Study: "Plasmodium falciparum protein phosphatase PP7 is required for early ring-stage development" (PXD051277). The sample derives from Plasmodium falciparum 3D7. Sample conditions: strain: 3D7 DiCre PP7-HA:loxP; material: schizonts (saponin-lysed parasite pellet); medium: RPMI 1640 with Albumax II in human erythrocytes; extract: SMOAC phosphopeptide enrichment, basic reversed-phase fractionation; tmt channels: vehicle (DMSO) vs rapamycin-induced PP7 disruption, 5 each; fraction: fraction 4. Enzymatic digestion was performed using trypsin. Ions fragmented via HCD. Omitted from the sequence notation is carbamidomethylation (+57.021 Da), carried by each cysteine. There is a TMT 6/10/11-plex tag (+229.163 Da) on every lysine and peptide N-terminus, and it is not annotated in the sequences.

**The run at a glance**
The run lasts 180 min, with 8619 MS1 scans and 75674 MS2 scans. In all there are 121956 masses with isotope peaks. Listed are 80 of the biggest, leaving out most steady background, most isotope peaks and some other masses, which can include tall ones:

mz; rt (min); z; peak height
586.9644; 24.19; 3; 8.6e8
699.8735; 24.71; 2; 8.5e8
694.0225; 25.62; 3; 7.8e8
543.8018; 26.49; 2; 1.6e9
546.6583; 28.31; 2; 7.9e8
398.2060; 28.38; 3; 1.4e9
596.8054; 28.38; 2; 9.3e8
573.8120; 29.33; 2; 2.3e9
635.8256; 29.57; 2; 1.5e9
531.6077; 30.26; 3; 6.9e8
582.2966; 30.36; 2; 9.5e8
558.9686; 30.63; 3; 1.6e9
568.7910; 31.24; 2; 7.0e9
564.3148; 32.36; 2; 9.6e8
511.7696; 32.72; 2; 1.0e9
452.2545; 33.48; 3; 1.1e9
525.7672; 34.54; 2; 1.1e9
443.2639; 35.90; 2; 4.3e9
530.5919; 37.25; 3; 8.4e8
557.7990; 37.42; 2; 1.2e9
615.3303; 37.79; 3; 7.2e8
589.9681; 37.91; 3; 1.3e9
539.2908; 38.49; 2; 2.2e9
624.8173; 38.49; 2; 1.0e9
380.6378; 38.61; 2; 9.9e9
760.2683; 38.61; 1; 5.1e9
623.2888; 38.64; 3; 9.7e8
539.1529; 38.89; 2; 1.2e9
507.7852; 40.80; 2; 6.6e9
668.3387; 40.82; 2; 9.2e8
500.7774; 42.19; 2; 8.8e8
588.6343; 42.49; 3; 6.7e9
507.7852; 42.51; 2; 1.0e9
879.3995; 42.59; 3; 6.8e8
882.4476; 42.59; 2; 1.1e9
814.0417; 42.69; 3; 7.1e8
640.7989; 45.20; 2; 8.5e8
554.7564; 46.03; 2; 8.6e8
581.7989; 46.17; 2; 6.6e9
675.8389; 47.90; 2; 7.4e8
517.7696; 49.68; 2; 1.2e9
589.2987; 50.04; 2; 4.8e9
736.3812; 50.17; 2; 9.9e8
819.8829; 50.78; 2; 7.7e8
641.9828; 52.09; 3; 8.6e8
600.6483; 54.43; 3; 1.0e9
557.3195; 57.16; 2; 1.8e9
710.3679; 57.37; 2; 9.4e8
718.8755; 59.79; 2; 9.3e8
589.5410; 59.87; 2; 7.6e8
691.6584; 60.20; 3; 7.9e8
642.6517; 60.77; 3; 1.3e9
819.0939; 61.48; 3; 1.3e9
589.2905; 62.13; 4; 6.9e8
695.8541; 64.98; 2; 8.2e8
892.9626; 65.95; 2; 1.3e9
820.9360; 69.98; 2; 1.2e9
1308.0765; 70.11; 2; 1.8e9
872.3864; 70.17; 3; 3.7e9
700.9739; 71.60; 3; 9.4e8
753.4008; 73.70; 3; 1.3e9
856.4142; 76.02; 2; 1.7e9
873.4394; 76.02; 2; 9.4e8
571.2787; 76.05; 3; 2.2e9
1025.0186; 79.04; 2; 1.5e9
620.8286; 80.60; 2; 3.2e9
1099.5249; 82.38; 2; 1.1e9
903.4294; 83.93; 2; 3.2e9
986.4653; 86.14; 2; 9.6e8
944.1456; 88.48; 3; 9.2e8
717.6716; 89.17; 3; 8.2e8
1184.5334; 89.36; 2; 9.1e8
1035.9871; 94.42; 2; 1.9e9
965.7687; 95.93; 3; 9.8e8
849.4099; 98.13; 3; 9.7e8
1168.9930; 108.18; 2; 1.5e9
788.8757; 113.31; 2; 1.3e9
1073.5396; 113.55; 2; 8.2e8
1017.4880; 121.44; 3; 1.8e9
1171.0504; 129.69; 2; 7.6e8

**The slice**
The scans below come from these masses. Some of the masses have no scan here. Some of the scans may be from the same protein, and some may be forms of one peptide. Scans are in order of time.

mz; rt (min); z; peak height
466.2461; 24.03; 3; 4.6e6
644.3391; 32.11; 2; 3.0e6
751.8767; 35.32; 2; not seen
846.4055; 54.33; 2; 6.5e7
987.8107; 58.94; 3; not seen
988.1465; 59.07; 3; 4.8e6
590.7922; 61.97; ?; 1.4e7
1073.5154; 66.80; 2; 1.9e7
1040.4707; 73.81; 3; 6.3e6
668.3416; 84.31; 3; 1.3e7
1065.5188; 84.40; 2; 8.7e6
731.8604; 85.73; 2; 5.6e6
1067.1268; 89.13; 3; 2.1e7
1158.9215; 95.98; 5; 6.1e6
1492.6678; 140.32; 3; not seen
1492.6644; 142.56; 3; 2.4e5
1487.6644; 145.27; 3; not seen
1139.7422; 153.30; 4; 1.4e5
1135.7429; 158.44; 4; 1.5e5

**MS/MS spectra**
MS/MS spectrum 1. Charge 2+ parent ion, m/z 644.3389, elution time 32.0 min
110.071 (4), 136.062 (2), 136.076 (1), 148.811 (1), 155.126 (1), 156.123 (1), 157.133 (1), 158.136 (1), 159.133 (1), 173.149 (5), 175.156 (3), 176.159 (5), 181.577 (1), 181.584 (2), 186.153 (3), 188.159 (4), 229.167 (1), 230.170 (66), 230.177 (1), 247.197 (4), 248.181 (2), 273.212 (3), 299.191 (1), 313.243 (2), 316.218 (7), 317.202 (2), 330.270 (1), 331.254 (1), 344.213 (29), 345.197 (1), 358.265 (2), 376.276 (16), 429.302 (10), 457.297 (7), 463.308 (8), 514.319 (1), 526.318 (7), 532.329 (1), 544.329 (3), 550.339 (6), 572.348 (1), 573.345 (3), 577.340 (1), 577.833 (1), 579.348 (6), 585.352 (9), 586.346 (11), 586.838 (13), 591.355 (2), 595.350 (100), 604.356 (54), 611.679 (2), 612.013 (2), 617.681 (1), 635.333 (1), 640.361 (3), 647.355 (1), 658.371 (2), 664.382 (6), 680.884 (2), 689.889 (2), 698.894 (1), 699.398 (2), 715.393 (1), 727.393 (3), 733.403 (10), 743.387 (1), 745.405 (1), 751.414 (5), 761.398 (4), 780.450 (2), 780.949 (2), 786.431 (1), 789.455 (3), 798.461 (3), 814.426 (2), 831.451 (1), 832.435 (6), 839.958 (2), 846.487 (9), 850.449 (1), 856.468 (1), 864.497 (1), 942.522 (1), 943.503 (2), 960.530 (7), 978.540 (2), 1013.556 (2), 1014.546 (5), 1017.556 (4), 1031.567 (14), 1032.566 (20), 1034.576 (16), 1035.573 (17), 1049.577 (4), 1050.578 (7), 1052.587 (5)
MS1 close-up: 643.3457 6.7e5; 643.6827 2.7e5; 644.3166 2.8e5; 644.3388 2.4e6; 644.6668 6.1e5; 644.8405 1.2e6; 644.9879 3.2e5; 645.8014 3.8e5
Interpretation: NIS[Phospho]NSSK
ID confidence: 85%
Alternative assignments: another sequence or form (15%)
Annotated peaks: 376.276 y1, 463.308 y2, 550.339 y3, 664.382 y4, 344.213 b1, 457.297 b2, 358.265 y1-H2O, 532.329 y3-H2O, 647.355 y4-NH3, 733.403 y5-H3PO4, 846.487 y6-H3PO4, 526.318 b3-H3PO4, 640.361 b4-H3PO4, 727.393 b5-H3PO4, 814.426 b6-H3PO4, 316.218 a1, 429.302 a2, 595.350 precursor-H3PO4 2+, 635.333 precursor-H2O 2+, 230.170 whole tag

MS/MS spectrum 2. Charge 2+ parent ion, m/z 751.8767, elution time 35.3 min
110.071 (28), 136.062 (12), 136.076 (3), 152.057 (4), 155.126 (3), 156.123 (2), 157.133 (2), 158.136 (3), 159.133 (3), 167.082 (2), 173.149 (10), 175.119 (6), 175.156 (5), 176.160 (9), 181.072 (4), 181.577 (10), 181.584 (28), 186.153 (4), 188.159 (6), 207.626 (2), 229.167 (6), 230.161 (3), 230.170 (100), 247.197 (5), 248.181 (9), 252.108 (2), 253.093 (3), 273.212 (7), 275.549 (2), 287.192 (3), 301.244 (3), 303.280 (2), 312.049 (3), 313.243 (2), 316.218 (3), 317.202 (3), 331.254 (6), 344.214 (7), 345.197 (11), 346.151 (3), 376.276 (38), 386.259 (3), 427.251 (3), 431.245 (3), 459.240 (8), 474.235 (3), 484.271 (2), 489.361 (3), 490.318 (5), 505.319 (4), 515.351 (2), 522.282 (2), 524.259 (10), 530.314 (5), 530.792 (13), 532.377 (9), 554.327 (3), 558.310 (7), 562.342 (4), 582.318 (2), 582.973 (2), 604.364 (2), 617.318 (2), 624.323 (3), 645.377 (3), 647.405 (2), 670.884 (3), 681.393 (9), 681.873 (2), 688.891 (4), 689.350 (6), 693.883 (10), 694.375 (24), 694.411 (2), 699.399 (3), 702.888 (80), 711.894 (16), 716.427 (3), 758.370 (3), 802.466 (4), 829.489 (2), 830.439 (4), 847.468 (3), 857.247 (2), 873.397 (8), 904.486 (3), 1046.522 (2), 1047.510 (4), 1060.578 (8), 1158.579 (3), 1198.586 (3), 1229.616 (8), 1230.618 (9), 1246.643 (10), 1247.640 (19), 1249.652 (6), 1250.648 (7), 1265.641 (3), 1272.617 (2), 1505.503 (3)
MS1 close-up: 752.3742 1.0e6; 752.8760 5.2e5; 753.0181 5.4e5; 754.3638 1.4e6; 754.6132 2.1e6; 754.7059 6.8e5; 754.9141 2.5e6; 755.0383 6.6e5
Interpretation: DNVMS[Phospho]DRK
ID confidence: 99%
Alternative assignments: none
Annotated peaks: 376.276 y1, 532.377 y2, 647.405 y3, 345.197 b1, 459.240 b2, 558.310 b3, 689.350 b4, 515.351 y2-NH3, 716.427 y4-H3PO4, 847.468 y5-H3PO4, 1060.578 y7-H3PO4, 530.792 y7-H3PO4 2+, 758.370 b5-H3PO4, 873.397 b6-H3PO4, 317.202 a1, 431.245 a2, 530.314 a3, 702.888 precursor-H3PO4 2+, 230.170 whole tag

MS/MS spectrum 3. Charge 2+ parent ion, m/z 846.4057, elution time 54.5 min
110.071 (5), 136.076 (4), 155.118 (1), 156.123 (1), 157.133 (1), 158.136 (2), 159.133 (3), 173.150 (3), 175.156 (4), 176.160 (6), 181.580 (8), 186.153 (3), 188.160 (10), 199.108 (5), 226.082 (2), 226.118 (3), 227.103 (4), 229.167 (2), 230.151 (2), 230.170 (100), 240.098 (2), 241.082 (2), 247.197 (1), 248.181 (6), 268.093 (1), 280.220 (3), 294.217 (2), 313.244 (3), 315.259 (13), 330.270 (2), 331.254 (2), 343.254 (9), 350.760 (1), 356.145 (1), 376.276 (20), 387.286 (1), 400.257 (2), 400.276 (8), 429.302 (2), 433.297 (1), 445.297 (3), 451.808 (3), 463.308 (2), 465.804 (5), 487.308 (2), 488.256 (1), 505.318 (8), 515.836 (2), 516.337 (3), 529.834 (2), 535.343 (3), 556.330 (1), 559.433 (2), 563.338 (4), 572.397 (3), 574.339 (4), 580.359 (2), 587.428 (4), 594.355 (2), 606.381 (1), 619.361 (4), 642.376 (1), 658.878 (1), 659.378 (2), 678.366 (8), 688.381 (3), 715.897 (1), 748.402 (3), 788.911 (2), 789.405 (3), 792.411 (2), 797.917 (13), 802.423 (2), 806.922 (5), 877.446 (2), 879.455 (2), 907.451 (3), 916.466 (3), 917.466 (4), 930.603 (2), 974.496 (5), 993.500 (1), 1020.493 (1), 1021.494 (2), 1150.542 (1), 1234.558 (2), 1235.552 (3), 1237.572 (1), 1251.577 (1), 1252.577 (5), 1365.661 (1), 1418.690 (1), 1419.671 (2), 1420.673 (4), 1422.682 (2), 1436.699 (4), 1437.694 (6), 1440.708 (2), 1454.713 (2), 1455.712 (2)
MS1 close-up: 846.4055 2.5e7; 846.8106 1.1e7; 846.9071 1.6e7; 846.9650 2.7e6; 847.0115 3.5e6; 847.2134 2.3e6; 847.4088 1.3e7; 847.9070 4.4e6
Interpretation: IGYDNNNES[Phospho]K
ID confidence: 98%
Alternative assignments: none
Annotated peaks: 376.276 y1, 343.254 b1, 400.276 b2, 563.338 b3, 678.366 b4, 792.411 b5, 1020.493 b7, 445.297 y2-H3PO4, 574.339 y3-H3PO4, 688.381 y4-H3PO4, 802.423 y5-H3PO4, 916.466 y6-H3PO4, 1251.577 y9-H3PO4, 315.259 a1, 535.343 a3, 136.076 immonium Y, 230.170 whole tag, 1021.494 b7 M+1

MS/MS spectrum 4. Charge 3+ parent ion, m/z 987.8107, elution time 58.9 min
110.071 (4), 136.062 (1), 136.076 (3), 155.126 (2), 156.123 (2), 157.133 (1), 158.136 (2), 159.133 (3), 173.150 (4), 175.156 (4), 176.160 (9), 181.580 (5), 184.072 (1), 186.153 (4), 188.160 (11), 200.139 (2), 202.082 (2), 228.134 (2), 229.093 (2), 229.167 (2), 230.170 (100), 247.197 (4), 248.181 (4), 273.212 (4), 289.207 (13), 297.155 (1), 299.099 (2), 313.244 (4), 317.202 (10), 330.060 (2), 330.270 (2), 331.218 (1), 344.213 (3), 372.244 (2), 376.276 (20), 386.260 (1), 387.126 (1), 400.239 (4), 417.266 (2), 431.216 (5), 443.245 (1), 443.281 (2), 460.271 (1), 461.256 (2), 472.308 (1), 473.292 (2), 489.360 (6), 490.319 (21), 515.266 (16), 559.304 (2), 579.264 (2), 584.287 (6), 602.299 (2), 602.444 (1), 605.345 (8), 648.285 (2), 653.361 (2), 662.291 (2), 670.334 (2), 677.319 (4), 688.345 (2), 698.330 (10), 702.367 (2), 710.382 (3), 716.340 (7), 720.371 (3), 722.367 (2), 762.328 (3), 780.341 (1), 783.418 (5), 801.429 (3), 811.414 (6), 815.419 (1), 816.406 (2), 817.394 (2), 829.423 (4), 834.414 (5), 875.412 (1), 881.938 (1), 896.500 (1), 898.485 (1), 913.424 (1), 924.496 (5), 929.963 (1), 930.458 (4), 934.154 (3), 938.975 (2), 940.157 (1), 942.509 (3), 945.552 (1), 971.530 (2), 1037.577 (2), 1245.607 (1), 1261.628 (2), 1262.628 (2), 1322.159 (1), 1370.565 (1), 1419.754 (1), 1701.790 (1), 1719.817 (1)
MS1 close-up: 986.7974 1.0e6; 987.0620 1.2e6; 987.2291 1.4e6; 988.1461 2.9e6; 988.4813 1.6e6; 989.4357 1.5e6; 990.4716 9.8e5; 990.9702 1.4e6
Interpretation: SM[Oxidation]DS[Phospho]NIIINNDNNKNDDNK
ID confidence: 99%
Alternative assignments: none
Annotated peaks: 376.276 y1, 490.319 y2, 605.345 y3, 720.371 y4, 834.414 y5, 653.361 y7 2+, 1419.754 y8, 710.382 y8 2+, 881.938 y11 2+, 317.202 b1, 579.264 b3, 472.308 y2-H2O, 473.292 y2-NH3, 702.367 y4-H2O, 816.406 y5-H2O, 817.394 y5-NH3, 929.963 y12-NH3 2+, 400.239 b2-CH4SO, 515.266 b3-CH4SO, 648.285 b4-H3PO4, 762.328 b5-H3PO4, 875.412 b6-H3PO4, 289.207 a1, 230.170 whole tag

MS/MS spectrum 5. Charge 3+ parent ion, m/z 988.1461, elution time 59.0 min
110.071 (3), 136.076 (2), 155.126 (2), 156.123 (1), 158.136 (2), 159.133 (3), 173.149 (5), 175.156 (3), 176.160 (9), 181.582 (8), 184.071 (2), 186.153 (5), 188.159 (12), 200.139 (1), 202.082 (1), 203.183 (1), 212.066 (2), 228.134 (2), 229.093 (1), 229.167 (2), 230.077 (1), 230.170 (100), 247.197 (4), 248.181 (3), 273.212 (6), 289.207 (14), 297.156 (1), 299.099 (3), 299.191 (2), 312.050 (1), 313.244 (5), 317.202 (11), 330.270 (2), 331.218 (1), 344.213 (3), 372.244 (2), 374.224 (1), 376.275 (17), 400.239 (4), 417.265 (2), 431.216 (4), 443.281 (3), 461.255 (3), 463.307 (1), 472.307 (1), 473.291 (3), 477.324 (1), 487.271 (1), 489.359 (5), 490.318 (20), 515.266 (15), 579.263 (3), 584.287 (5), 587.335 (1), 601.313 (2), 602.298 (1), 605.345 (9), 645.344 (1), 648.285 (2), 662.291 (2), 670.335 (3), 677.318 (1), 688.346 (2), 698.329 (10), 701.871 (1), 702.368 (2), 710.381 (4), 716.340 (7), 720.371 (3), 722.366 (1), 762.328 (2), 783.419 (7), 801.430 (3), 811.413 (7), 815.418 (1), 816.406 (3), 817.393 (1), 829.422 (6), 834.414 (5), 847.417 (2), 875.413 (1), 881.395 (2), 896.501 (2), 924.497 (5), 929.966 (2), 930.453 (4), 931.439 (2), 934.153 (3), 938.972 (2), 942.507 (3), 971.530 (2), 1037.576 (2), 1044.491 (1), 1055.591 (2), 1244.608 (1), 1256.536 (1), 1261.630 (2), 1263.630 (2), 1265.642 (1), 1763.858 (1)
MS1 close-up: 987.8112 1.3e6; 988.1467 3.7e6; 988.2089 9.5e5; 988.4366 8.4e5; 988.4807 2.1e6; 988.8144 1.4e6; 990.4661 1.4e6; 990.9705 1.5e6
Interpretation: SM[Oxidation]DS[Phospho]NIIINNDNNKNDDNK isolated at M+1
ID confidence: 65%
Alternative assignments: SM[Oxidation]DS[Phospho]NIIIN[Deamidated]NDNNKNDDNK (15%); SM[Oxidation]DS[Phospho]NIIINN[Deamidated]DNNKNDDNK (15%)
Annotated peaks, assuming the first: 376.275 y1, 490.318 y2, 605.345 y3, 720.371 y4, 834.414 y5, 710.381 y8 2+, 317.202 b1, 579.263 b3, 472.307 y2-H2O, 473.291 y2-NH3, 587.335 y3-H2O, 702.368 y4-H2O, 816.406 y5-H2O, 817.393 y5-NH3, 701.871 y8-NH3 2+, 929.966 y12-NH3 2+, 400.239 b2-CH4SO, 515.266 b3-CH4SO, 648.285 b4-H3PO4, 762.328 b5-H3PO4, 875.413 b6-H3PO4, 289.207 a1, 230.170 whole tag

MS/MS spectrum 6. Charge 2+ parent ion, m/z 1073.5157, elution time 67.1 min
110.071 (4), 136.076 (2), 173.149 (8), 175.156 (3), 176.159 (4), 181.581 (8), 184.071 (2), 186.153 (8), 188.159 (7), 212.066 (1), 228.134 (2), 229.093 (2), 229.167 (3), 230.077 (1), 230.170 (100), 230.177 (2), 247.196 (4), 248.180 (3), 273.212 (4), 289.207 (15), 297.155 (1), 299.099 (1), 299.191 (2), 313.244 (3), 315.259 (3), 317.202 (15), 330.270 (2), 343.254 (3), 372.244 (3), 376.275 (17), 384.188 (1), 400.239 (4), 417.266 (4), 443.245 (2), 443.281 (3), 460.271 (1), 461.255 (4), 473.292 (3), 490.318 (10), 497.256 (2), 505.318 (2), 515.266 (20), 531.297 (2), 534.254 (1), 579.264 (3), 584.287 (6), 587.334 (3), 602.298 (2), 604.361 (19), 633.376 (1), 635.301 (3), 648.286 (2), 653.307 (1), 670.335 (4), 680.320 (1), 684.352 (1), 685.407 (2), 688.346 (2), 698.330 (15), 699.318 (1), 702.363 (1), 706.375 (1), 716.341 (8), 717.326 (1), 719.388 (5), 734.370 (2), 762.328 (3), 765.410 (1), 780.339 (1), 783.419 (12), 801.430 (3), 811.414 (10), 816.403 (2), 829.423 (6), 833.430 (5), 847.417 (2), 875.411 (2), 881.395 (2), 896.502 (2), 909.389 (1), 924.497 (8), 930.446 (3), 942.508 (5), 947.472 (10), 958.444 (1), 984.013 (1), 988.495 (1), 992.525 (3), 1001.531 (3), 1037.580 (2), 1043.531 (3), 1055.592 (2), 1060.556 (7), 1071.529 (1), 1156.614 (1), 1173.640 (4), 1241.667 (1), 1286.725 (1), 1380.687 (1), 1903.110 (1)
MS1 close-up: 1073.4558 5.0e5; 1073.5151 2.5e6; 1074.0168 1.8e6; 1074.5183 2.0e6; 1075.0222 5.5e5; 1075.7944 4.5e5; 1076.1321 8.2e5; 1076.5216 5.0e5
Against scan 4, the neutral mass is about 815.39 Da lighter. Recurring here: that scan's b1, b3, y1 and y2. Moved by the same mass: that scan's y8 to 604.361 (y3 here).
Interpretation: SM[Oxidation]DS[Phospho]NIIINNDNNK
ID confidence: 99%
Alternative assignments: none
Annotated peaks: 376.275 y1, 490.318 y2, 604.361 y3, 719.388 y4, 833.430 y5, 947.472 y6, 1060.556 y7, 1173.640 y8, 1286.725 y9, 317.202 b1, 579.264 b3, 473.292 y2-NH3, 702.363 y4-NH3, 816.403 y5-NH3, 930.446 y6-NH3, 1043.531 y7-NH3, 1156.614 y8-NH3, 400.239 b2-CH4SO, 515.266 b3-CH4SO, 648.286 b4-H3PO4, 762.328 b5-H3PO4, 875.411 b6-H3PO4, 909.389 b6-CH4SO, 988.495 b7-H3PO4, 289.207 a1, 230.170 whole tag

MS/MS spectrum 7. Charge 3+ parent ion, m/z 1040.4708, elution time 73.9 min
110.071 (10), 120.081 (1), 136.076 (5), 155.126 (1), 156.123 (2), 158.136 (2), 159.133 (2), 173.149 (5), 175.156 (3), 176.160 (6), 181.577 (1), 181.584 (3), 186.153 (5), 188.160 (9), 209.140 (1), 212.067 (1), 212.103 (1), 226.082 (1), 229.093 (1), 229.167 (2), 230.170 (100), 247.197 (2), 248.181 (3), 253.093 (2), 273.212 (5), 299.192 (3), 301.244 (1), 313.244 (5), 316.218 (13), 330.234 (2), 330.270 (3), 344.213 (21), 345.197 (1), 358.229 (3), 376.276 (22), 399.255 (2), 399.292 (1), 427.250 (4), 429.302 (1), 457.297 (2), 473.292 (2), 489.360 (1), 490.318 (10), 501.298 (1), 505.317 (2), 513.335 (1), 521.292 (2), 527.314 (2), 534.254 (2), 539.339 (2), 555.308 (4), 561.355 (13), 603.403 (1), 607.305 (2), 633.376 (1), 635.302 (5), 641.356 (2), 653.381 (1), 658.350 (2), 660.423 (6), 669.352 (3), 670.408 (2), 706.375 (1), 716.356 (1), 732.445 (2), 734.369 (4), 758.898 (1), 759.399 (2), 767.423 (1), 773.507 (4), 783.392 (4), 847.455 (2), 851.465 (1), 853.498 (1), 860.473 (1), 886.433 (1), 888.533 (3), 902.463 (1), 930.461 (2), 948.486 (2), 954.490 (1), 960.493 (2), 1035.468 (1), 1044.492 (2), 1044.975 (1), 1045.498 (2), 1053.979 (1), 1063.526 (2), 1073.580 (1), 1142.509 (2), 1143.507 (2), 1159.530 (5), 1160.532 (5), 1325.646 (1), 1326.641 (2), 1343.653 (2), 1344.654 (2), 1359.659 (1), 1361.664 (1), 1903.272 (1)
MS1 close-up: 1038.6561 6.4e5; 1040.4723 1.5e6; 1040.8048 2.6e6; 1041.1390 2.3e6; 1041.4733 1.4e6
Interpretation: NM[Oxidation]QNNFNDKSS[Phospho]DS[Phospho]DDIVANK
ID confidence: 35%
Alternative assignments: NM[Oxidation]QNNFNDKS[Phospho]S[Phospho]DSDDIVANK (30%); NM[Oxidation]QNNFNDKS[Phospho]SDS[Phospho]DDIVANK (20%)
Annotated peaks, assuming the first: 376.276 y1, 490.318 y2, 561.355 y3, 660.423 y4, 773.507 y5, 888.533 y6, 344.213 b1, 473.292 y2-NH3, 427.250 b2-CH4SO, 555.308 b3-CH4SO, 669.352 b4-CH4SO, 783.392 b5-CH4SO, 930.461 b6-CH4SO, 1159.530 b8-CH4SO, 316.218 a1, 120.081 immonium F, 230.170 whole tag, 1160.532 b8-CH4SO M+1

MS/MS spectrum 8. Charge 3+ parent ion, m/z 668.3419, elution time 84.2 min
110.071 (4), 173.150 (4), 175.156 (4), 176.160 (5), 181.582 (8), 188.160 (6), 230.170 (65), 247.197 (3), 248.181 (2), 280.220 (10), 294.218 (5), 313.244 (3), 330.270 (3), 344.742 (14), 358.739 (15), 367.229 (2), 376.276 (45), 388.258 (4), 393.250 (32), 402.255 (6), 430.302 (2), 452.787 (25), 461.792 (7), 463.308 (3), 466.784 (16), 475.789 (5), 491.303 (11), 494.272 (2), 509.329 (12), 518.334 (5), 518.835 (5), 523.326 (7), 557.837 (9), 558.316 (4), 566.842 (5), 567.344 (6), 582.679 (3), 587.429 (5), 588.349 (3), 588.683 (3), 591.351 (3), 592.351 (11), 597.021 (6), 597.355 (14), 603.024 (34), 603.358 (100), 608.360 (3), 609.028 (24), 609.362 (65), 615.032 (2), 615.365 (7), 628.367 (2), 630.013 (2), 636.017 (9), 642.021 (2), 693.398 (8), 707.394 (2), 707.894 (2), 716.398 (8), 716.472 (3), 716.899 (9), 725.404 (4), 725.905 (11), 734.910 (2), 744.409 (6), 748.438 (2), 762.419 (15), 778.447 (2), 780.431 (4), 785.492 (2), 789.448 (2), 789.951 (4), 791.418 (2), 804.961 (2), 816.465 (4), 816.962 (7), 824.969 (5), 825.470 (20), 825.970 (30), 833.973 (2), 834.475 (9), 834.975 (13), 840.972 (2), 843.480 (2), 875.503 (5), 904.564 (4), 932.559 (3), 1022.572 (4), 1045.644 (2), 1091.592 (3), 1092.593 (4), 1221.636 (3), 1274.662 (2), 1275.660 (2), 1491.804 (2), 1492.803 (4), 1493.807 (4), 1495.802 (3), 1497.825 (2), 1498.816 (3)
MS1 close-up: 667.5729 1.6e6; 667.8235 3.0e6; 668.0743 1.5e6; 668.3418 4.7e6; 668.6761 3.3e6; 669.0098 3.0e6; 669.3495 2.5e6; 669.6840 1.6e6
Interpretation: KES[Phospho]FLS[Phospho]TTDK
ID confidence: 80%
Alternative assignments: KES[Phospho]FLST[Phospho]TDK (15%)
Annotated peaks, assuming the first: 376.276 y1, 491.303 y2, 592.351 y3, 693.398 y4, 587.429 b1, 294.218 b1 2+, 716.472 b2, 358.739 b2 2+, 762.419 y5-H3PO4, 875.503 y6-H3PO4, 1022.572 y7-H3PO4, 785.492 b3-H3PO4, 393.250 b3-H3PO4 2+, 932.559 b4-H3PO4, 466.784 b4-H3PO4 2+, 1045.644 b5-H3PO4, 523.326 b5-H3PO4 2+, 230.170 whole tag

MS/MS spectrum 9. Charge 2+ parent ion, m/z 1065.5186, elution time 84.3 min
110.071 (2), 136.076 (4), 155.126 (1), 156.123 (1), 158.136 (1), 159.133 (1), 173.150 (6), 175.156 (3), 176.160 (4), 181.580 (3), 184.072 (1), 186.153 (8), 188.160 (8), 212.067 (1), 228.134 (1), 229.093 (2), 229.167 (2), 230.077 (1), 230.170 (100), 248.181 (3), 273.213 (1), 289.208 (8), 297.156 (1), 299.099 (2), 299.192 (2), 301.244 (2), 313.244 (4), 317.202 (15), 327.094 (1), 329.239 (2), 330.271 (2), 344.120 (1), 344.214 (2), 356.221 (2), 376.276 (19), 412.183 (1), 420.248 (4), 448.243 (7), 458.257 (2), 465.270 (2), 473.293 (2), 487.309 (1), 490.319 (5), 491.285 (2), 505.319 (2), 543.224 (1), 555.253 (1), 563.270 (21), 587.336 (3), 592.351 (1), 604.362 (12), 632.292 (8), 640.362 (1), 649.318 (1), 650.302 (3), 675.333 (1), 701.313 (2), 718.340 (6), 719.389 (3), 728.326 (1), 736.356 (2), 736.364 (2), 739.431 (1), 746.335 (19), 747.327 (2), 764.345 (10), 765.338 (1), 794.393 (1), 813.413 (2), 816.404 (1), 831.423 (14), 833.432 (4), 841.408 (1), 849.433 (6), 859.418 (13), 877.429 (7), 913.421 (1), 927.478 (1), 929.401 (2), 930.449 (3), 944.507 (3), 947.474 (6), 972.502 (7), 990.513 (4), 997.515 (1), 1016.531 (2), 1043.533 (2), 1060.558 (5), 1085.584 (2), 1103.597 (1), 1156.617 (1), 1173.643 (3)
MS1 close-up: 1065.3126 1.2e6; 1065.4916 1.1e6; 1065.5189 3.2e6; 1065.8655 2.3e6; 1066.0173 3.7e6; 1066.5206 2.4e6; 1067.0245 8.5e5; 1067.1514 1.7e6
Compared with scan 6, this peptide measures about 15.99 Da lighter. Recurring here: scan 6's y1, y2, y3, y4, y5, y6, y7 and y8. Moved by the same mass: scan 6's b3 to 563.270.
Interpretation: SMDS[Phospho]NIIINNDNNK
ID confidence: 99%
Alternative assignments: none
Annotated peaks: 376.276 y1, 490.319 y2, 604.362 y3, 719.389 y4, 833.432 y5, 947.474 y6, 1060.558 y7, 1173.643 y8, 317.202 b1, 448.243 b2, 563.270 b3, 473.293 y2-NH3, 816.404 y5-NH3, 930.449 y6-NH3, 1043.533 y7-NH3, 1156.617 y8-NH3, 632.292 b4-H3PO4, 746.335 b5-H3PO4, 859.418 b6-H3PO4, 972.502 b7-H3PO4, 1085.584 b8-H3PO4, 289.208 a1, 420.248 a2, 1016.531 precursor-H3PO4 2+, 344.120 internal NND, 230.170 whole tag

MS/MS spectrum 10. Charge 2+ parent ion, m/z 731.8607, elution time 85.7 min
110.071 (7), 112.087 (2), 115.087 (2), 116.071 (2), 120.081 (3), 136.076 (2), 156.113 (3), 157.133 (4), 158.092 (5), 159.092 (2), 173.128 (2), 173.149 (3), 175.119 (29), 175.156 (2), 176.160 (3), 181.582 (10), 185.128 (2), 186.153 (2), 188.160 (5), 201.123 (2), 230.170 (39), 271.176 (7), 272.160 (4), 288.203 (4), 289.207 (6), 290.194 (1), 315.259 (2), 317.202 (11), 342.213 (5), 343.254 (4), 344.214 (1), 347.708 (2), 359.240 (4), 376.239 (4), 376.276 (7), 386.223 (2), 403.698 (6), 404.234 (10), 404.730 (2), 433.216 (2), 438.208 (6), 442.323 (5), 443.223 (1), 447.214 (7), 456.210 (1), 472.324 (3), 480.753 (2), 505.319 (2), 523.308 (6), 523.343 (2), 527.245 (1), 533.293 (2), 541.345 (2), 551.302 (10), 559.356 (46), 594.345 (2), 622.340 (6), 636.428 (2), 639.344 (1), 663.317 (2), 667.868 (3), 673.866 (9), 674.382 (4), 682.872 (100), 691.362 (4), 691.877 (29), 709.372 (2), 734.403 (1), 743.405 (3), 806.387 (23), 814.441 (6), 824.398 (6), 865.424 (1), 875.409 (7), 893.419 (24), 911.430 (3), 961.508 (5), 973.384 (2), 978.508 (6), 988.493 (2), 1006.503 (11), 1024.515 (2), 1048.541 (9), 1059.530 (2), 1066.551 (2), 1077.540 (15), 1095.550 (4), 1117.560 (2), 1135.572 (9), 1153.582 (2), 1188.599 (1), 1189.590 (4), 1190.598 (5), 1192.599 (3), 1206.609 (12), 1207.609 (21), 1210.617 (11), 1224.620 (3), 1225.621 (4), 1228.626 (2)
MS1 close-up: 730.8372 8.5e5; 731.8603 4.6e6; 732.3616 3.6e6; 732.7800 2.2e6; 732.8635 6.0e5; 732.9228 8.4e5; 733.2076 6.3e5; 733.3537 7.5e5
Interpretation: SSFAS[Phospho]DSLAIR
ID confidence: 99%
Alternative assignments: none
Annotated peaks: 175.119 y1, 288.203 y2, 359.240 y3, 472.324 y4, 559.356 y5, 674.382 y6, 317.202 b1, 404.234 b2, 551.302 b3, 622.340 b4, 158.092 y1-NH3, 271.176 y2-NH3, 342.213 y3-NH3, 541.345 y5-H2O, 743.405 y7-H3PO4, 814.441 y8-H3PO4, 961.508 y9-H3PO4, 1048.541 y10-H3PO4, 386.223 b2-H2O, 533.293 b3-H2O, 691.362 b5-H3PO4, 806.387 b6-H3PO4, 893.419 b7-H3PO4, 973.384 b7-H2O, 1006.503 b8-H3PO4, 1077.540 b9-H3PO4, 289.207 a1, 376.239 a2, 523.308 a3, 594.345 a4, 682.872 precursor-H3PO4 2+, 157.133 internal LA-CO, 173.128 internal SL-CO, 185.128 internal LA, 201.123 internal SL, 272.160 internal SLA, 112.087 immonium R-NH3, 120.081 immonium F, 230.170 whole tag

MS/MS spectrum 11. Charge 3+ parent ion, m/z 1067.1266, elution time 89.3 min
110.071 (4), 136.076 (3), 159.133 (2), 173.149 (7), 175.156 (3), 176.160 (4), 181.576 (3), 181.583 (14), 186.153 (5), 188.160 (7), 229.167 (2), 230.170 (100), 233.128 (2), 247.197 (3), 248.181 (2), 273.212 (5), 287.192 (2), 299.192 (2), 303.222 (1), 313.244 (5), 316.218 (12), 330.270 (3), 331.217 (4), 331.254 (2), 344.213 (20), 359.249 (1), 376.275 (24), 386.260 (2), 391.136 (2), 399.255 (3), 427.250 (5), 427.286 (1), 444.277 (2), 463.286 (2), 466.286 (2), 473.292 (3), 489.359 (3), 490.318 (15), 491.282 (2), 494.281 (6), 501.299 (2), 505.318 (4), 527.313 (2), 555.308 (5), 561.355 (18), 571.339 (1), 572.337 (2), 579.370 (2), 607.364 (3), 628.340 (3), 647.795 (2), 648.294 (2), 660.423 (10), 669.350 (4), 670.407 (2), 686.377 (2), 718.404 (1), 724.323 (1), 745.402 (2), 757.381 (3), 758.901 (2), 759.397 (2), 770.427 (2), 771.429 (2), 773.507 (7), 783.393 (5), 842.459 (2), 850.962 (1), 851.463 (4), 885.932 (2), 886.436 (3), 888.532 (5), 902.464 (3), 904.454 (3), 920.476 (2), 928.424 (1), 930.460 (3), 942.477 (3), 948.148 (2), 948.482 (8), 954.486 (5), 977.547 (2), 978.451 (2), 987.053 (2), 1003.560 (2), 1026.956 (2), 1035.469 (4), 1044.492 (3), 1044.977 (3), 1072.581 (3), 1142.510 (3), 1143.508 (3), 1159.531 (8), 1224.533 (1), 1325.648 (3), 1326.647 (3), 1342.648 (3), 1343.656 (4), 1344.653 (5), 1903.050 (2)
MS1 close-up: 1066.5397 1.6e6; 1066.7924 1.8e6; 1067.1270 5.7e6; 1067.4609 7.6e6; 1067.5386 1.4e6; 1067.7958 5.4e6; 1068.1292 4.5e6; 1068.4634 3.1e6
Interpretation: NM[Oxidation]QNNFNDKS[Phospho]S[Phospho]DS[Phospho]DDIVANK
ID confidence: 75%
Alternative assignments: another sequence or form (25%)
Annotated peaks: 376.275 y1, 490.318 y2, 561.355 y3, 660.423 y4, 773.507 y5, 888.532 y6, 1003.560 y7, 344.213 b1, 359.249 y1-NH3, 473.292 y2-NH3, 1072.581 y8-H3PO4, 427.250 b2-CH4SO, 555.308 b3-CH4SO, 669.350 b4-CH4SO, 783.393 b5-CH4SO, 930.460 b6-CH4SO, 1159.531 b8-CH4SO, 316.218 a1, 230.170 whole tag

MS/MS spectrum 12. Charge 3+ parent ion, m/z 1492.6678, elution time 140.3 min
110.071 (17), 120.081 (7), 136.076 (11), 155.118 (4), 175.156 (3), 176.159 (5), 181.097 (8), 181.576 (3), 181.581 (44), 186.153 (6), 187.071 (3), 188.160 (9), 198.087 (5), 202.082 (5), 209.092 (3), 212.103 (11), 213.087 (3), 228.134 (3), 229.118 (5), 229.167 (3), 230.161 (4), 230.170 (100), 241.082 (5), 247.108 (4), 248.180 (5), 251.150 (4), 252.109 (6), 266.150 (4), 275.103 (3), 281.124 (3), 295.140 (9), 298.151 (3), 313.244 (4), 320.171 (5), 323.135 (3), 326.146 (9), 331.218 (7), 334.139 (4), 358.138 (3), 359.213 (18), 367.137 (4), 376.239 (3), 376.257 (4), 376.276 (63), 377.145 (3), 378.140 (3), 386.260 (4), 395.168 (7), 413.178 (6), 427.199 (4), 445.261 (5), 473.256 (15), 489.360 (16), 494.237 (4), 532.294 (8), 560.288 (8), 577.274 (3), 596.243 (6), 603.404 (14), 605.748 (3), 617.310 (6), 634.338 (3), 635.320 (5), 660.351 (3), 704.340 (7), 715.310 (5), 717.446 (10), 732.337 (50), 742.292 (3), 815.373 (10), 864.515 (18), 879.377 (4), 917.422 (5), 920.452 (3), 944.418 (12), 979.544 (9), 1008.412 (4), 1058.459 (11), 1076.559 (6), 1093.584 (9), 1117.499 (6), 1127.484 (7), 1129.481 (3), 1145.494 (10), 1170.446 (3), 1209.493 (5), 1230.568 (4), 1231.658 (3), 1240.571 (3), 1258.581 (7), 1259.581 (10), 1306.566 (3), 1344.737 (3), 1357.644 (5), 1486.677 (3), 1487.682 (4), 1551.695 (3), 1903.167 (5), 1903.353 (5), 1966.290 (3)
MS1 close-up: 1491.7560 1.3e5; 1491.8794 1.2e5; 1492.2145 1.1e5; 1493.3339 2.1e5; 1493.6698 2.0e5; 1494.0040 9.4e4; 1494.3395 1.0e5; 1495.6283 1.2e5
Interpretation: ENSGDM[Oxidation]ENSLVEYT[Phospho]PNNSVFGEVQS[Phospho]IHNDFNNIK
ID confidence: 20%
Alternative assignments: ENSGDM[Oxidation]ENSLVEYT[Phospho]PNNS[Phospho]VFGEVQSIHNDFNNIK (10%); ENSGDM[Oxidation]ENSLVEY[Phospho]TPNNSVFGEVQS[Phospho]IHNDFNNIK (10%); ENSGDM[Oxidation]ENSLVEYTPNNS[Phospho]VFGEVQS[Phospho]IHNDFNNIK (10%); another sequence or form (50%)
Annotated peaks, assuming the first: 376.276 y1, 489.360 y2, 603.404 y3, 717.446 y4, 864.515 y5, 979.544 y6, 1093.584 y7, 359.213 b1, 473.256 b2, 560.288 b3, 617.310 b4, 732.337 b5, 879.377 b6, 1008.412 b7, 1209.493 b9, 1076.559 y7-NH3, 715.310 b5-NH3, 815.373 b6-CH4SO, 944.418 b7-CH4SO, 1058.459 b8-CH4SO, 1145.494 b9-CH4SO, 1258.581 b10-CH4SO, 1357.644 b11-CH4SO, 1486.677 b12-CH4SO, 331.218 a1, 445.261 a2, 532.294 a3, 704.340 a5, 326.146 internal PNN, 334.139 internal FGE, 367.137 internal HND, 377.145 internal NDF, 413.178 internal PNNS, 110.071 immonium H, 120.081 immonium F, 136.076 immonium Y, 230.170 whole tag, 1259.581 b10-CH4SO M+1, 1487.682 b12-CH4SO M+1

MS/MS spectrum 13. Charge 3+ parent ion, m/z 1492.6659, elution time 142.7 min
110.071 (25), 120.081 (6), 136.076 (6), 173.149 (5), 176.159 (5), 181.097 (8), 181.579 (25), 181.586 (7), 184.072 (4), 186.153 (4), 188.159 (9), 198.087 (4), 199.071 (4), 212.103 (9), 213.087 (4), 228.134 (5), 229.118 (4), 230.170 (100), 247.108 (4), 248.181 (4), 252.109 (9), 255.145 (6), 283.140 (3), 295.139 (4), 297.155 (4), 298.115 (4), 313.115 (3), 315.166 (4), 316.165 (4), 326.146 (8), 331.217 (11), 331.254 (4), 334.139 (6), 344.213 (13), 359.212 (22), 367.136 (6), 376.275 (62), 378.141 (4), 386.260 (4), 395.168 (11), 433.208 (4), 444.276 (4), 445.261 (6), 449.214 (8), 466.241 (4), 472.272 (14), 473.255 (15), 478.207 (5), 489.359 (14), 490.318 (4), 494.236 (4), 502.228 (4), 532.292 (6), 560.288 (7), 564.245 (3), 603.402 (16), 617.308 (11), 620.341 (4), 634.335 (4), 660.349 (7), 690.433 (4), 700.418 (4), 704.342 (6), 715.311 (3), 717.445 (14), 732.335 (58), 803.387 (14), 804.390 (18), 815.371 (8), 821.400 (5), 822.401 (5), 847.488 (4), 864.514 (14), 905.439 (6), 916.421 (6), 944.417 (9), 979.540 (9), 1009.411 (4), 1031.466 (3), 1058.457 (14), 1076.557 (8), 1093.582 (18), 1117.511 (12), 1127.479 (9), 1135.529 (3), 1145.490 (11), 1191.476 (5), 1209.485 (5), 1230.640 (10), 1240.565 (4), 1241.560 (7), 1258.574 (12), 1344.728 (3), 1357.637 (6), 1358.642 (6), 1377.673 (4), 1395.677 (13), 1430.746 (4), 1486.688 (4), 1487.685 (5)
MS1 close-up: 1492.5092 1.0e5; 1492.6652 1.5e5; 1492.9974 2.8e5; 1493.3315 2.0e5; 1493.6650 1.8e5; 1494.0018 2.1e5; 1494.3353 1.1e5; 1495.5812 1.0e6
Interpretation: ENSGDM[Oxidation]ENSLVEYT[Phospho]PNNS[Phospho]VFGEVQSIHNDFNNIK
ID confidence: 30%
Alternative assignments: ENSGDM[Oxidation]ENSLVEY[Phospho]T[Phospho]PNNSVFGEVQSIHNDFNNIK (20%); ENSGDM[Oxidation]ENSLVEY[Phospho]TPNNS[Phospho]VFGEVQSIHNDFNNIK (10%); ENSGDM[Oxidation]ENS[Phospho]LVEYT[Phospho]PNNSVFGEVQSIHNDFNNIK (10%); another sequence or form (30%)
Annotated peaks, assuming the first: 376.275 y1, 489.359 y2, 603.402 y3, 717.445 y4, 864.514 y5, 979.540 y6, 1093.582 y7, 1230.640 y8, 1430.746 y10, 359.212 b1, 473.255 b2, 560.288 b3, 617.308 b4, 732.335 b5, 1209.485 b9, 700.418 y4-NH3, 847.488 y5-NH3, 1076.557 y7-NH3, 715.311 b5-NH3, 815.371 b6-CH4SO, 944.417 b7-CH4SO, 1058.457 b8-CH4SO, 1145.490 b9-CH4SO, 1191.476 b9-H2O, 1258.574 b10-CH4SO, 1357.637 b11-CH4SO, 1486.688 b12-CH4SO, 331.217 a1, 445.261 a2, 532.292 a3, 704.342 a5, 297.155 internal NSL-H2O, 315.166 internal NSL, 326.146 internal PNN, 334.139 internal FGE, 367.136 internal HND, 433.208 internal VFGE, 466.241 internal QSIH, 110.071 immonium H, 120.081 immonium F, 136.076 immonium Y, 230.170 whole tag, 1358.642 b11-CH4SO M+1, 1487.685 b12-CH4SO M+1

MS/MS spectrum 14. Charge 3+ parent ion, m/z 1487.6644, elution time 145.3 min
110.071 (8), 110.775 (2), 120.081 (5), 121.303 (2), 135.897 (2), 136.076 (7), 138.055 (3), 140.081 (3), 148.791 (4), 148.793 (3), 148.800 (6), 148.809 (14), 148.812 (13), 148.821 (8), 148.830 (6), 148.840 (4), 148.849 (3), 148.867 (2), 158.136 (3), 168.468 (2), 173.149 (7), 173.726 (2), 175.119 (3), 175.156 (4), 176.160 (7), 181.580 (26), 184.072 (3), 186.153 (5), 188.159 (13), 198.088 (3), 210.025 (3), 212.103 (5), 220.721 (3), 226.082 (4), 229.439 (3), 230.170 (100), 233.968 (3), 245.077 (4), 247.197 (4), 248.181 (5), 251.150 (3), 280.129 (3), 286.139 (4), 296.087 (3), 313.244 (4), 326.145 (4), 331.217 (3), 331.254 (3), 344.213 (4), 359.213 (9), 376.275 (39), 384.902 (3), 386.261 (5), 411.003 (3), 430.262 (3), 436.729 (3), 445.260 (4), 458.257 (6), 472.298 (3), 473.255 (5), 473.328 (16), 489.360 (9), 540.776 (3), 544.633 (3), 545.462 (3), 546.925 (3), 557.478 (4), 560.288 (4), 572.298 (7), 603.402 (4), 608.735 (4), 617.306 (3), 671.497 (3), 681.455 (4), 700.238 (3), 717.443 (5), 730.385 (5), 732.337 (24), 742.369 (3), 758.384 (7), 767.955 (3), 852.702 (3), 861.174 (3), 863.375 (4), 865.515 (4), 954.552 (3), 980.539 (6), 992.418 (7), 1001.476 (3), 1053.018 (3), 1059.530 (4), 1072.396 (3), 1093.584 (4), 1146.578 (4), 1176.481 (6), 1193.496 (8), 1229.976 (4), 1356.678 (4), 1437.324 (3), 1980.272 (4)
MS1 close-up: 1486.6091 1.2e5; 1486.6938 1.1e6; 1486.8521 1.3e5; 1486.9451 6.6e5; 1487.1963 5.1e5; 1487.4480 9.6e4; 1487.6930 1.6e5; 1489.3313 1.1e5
Interpretation: ENSGDMENSLVEYT[Phospho]PNNSVFGEVQS[Phospho]IHNDFNNIK isolated at M+1
ID confidence: 20%
Alternative assignments: ENSGDMENSLVEYT[Phospho]PNNS[Phospho]VFGEVQSIHNDFNNIK isolated at M+1 (20%); ENSGDMENSLVEY[Phospho]T[Phospho]PNNSVFGEVQSIHNDFNNIK isolated at M+1 (15%); ENSGDMENSLVEYTPNNS[Phospho]VFGEVQS[Phospho]IHNDFNNIK isolated at M+1 (10%); another sequence or form (35%)
Annotated peaks, assuming the first: 376.275 y1, 489.360 y2, 603.402 y3, 717.443 y4, 1093.584 y7, 359.213 b1, 473.255 b2, 560.288 b3, 617.306 b4, 732.337 b5, 863.375 b6, 992.418 b7, 1193.496 b9, 331.217 a1, 445.260 a2, 286.139 internal GEV, 326.145 internal PNN, 110.071 immonium H, 120.081 immonium F, 136.076 immonium Y, 230.170 whole tag

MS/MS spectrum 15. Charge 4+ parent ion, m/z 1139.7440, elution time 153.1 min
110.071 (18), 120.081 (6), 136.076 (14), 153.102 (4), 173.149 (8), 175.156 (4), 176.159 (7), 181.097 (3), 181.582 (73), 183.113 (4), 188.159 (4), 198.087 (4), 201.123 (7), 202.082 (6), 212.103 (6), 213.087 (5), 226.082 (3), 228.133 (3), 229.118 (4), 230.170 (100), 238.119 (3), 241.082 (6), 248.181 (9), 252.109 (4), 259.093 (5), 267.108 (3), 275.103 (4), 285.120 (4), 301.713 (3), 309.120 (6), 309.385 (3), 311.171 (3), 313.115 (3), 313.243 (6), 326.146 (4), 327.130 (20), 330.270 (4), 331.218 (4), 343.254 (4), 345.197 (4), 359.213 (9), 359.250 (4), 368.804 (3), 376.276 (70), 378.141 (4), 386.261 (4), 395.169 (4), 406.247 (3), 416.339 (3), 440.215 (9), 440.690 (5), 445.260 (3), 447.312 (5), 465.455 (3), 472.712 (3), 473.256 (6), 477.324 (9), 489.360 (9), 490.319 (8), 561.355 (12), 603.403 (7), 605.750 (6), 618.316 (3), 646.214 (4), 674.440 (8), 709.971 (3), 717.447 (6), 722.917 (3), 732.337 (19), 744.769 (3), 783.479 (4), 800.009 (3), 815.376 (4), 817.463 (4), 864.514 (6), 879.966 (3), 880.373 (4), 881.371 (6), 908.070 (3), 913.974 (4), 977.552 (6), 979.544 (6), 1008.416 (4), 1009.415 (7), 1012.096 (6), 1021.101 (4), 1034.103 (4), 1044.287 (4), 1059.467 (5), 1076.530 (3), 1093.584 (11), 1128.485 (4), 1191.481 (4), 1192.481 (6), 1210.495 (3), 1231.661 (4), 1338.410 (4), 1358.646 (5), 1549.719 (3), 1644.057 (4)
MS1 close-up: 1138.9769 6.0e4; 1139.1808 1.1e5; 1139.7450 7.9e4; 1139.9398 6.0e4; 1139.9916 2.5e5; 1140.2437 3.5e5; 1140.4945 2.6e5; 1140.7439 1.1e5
Interpretation: ENSGDM[Oxidation]ENS[Phospho]LVEYT[Phospho]PNNS[Phospho]VFGEVQSIHNDFNNIK
ID confidence: 20%
Alternative assignments: ENSGDM[Oxidation]ENS[Phospho]LVEYT[Phospho]PNNSVFGEVQS[Phospho]IHNDFNNIK (15%); ENSGDM[Oxidation]ENS[Phospho]LVEY[Phospho]T[Phospho]PNNSVFGEVQSIHNDFNNIK (15%); ENSGDM[Oxidation]ENS[Phospho]LVEYTPNNS[Phospho]VFGEVQS[Phospho]IHNDFNNIK (5%); another sequence or form (45%)
Annotated peaks, assuming the first: 376.276 y1, 489.360 y2, 603.403 y3, 717.447 y4, 864.514 y5, 979.544 y6, 1093.584 y7, 359.213 b1, 473.256 b2, 732.337 b5, 1008.416 b7, 359.250 y1-NH3, 913.974 y14-NH3 2+, 815.376 b6-CH4SO, 1191.481 b9-H3PO4, 331.218 a1, 445.260 a2, 326.146 internal PNN, 110.071 immonium H, 120.081 immonium F, 136.076 immonium Y, 230.170 whole tag, 1192.481 b9-H3PO4 M+1

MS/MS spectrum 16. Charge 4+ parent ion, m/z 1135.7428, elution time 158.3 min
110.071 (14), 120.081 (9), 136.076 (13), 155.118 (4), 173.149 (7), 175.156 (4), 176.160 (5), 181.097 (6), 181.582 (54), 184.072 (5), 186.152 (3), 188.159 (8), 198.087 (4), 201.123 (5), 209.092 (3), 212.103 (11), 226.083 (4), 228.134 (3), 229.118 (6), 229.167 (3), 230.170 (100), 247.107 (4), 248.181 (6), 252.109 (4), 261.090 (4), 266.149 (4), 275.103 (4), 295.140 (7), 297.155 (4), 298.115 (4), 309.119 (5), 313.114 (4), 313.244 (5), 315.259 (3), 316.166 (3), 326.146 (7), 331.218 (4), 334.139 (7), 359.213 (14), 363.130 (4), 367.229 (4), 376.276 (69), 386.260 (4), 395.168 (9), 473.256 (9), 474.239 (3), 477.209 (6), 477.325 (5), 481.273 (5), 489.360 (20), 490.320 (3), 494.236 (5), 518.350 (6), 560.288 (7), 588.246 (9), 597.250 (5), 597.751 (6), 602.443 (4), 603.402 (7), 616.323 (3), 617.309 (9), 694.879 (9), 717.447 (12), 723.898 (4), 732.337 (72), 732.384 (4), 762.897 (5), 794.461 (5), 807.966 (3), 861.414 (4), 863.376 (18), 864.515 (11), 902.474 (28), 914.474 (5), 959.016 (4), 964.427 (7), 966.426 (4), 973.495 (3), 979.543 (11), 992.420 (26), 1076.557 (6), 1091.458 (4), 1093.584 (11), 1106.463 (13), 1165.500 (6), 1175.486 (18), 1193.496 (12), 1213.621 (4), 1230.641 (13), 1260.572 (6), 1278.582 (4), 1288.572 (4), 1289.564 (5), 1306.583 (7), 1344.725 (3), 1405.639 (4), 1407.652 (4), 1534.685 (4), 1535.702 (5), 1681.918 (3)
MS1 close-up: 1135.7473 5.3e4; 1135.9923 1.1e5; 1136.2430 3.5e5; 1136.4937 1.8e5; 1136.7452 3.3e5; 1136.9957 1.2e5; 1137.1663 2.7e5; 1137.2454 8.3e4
Interpretation: ENSGDMENSLVEY[Phospho]T[Phospho]PNNS[Phospho]VFGEVQSIHNDFNNIK
ID confidence: 40%
Alternative assignments: ENSGDMENSLVEYT[Phospho]PNNS[Phospho]VFGEVQS[Phospho]IHNDFNNIK (30%); ENSGDMENSLVEY[Phospho]T[Phospho]PNNSVFGEVQS[Phospho]IHNDFNNIK (15%); ENSGDMENSLVEY[Phospho]TPNNS[Phospho]VFGEVQS[Phospho]IHNDFNNIK (5%)
Annotated peaks, assuming the first: 376.276 y1, 489.360 y2, 603.402 y3, 717.447 y4, 864.515 y5, 979.543 y6, 1093.584 y7, 1230.641 y8, 861.414 y20 3+, 359.213 b1, 473.256 b2, 560.288 b3, 617.309 b4, 732.337 b5, 863.376 b6, 992.420 b7, 1106.463 b8, 1193.496 b9, 1306.583 b10, 1405.639 b11, 1534.685 b12, 481.273 y6-H2O 2+, 1076.557 y7-NH3, 1213.621 y8-NH3, 1175.486 b9-H2O, 1288.572 b10-H2O, 1289.564 b10-NH3, 331.218 a1, 964.427 a7, 1165.500 a9, 1278.582 a10, 201.123 internal SL, 212.103 internal PN, 228.134 internal VQ, 229.118 internal VE, 252.109 internal HN, 261.090 internal ME, 326.146 internal PNN, 334.139 internal FGE, 110.071 immonium H, 120.081 immonium F, 136.076 immonium Y, 230.170 whole tag

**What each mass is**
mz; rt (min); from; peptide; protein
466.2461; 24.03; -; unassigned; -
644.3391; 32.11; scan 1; NIS[Phospho]NSSK; Phosphoinositide-binding protein, putative (Q8IBP4)
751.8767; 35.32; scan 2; DNVMS[Phospho]DRK; Phosphoinositide-binding protein, putative (Q8IBP4)
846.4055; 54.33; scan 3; IGYDNNNES[Phospho]K; Phosphoinositide-binding protein, putative (Q8IBP4)
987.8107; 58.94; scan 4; SM[Oxidation]DS[Phospho]NIIINNDNNKNDDNK; Phosphoinositide-binding protein, putative (Q8IBP4)
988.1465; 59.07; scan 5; SM[Oxidation]DS[Phospho]NIIINNDNNKNDDNK isolated at M+1 (uncertain); Phosphoinositide-binding protein, putative (Q8IBP4)
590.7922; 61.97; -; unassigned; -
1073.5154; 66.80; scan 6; SM[Oxidation]DS[Phospho]NIIINNDNNK; Phosphoinositide-binding protein, putative (Q8IBP4)
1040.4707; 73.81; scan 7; NM[Oxidation]QNNFNDKSS[Phospho]DS[Phospho]DDIVANK (site uncertain); Phosphoinositide-binding protein, putative (Q8IBP4)
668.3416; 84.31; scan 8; KES[Phospho]FLS[Phospho]TTDK (site uncertain); Phosphoinositide-binding protein, putative (Q8IBP4)
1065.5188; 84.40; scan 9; SMDS[Phospho]NIIINNDNNK; Phosphoinositide-binding protein, putative (Q8IBP4)
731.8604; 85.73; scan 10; SSFAS[Phospho]DSLAIR; Phosphoinositide-binding protein, putative (Q8IBP4)
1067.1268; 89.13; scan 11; NM[Oxidation]QNNFNDKS[Phospho]S[Phospho]DS[Phospho]DDIVANK (uncertain); Phosphoinositide-binding protein, putative (Q8IBP4), if the peptide is right
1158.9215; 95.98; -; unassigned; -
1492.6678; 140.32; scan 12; ENSGDM[Oxidation]ENSLVEYT[Phospho]PNNSVFGEVQS[Phospho]IHNDFNNIK (only a guess); Phosphoinositide-binding protein, putative (Q8IBP4), if the peptide is right
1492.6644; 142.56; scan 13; ENSGDM[Oxidation]ENSLVEYT[Phospho]PNNS[Phospho]VFGEVQSIHNDFNNIK (only a guess); Phosphoinositide-binding protein, putative (Q8IBP4), if the peptide is right
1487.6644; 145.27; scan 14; ENSGDMENSLVEYT[Phospho]PNNSVFGEVQS[Phospho]IHNDFNNIK isolated at M+1 (only a guess); Phosphoinositide-binding protein, putative (Q8IBP4), if the peptide is right
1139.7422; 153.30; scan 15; ENSGDM[Oxidation]ENS[Phospho]LVEYT[Phospho]PNNS[Phospho]VFGEVQSIHNDFNNIK (only a guess); Phosphoinositide-binding protein, putative (Q8IBP4), if the peptide is right
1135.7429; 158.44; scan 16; ENSGDMENSLVEY[Phospho]T[Phospho]PNNS[Phospho]VFGEVQSIHNDFNNIK (site uncertain); Phosphoinositide-binding protein, putative (Q8IBP4)

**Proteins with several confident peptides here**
- Scans 1, 2, 3, 4, 5, 6, 7, 8, 9, 10 and 16: 9 peptides of Phosphoinositide-binding protein, putative (PF3D7_0720700, Q8IBP4). These scans cover residues 856-862, 953-971, 1058-1068, 1169-1178, 1228-1237, 1242-1275, 1613-1620 and 1736-1755 of its 2166 residues. Scans 11, 12, 13, 14 and 15 may belong here too.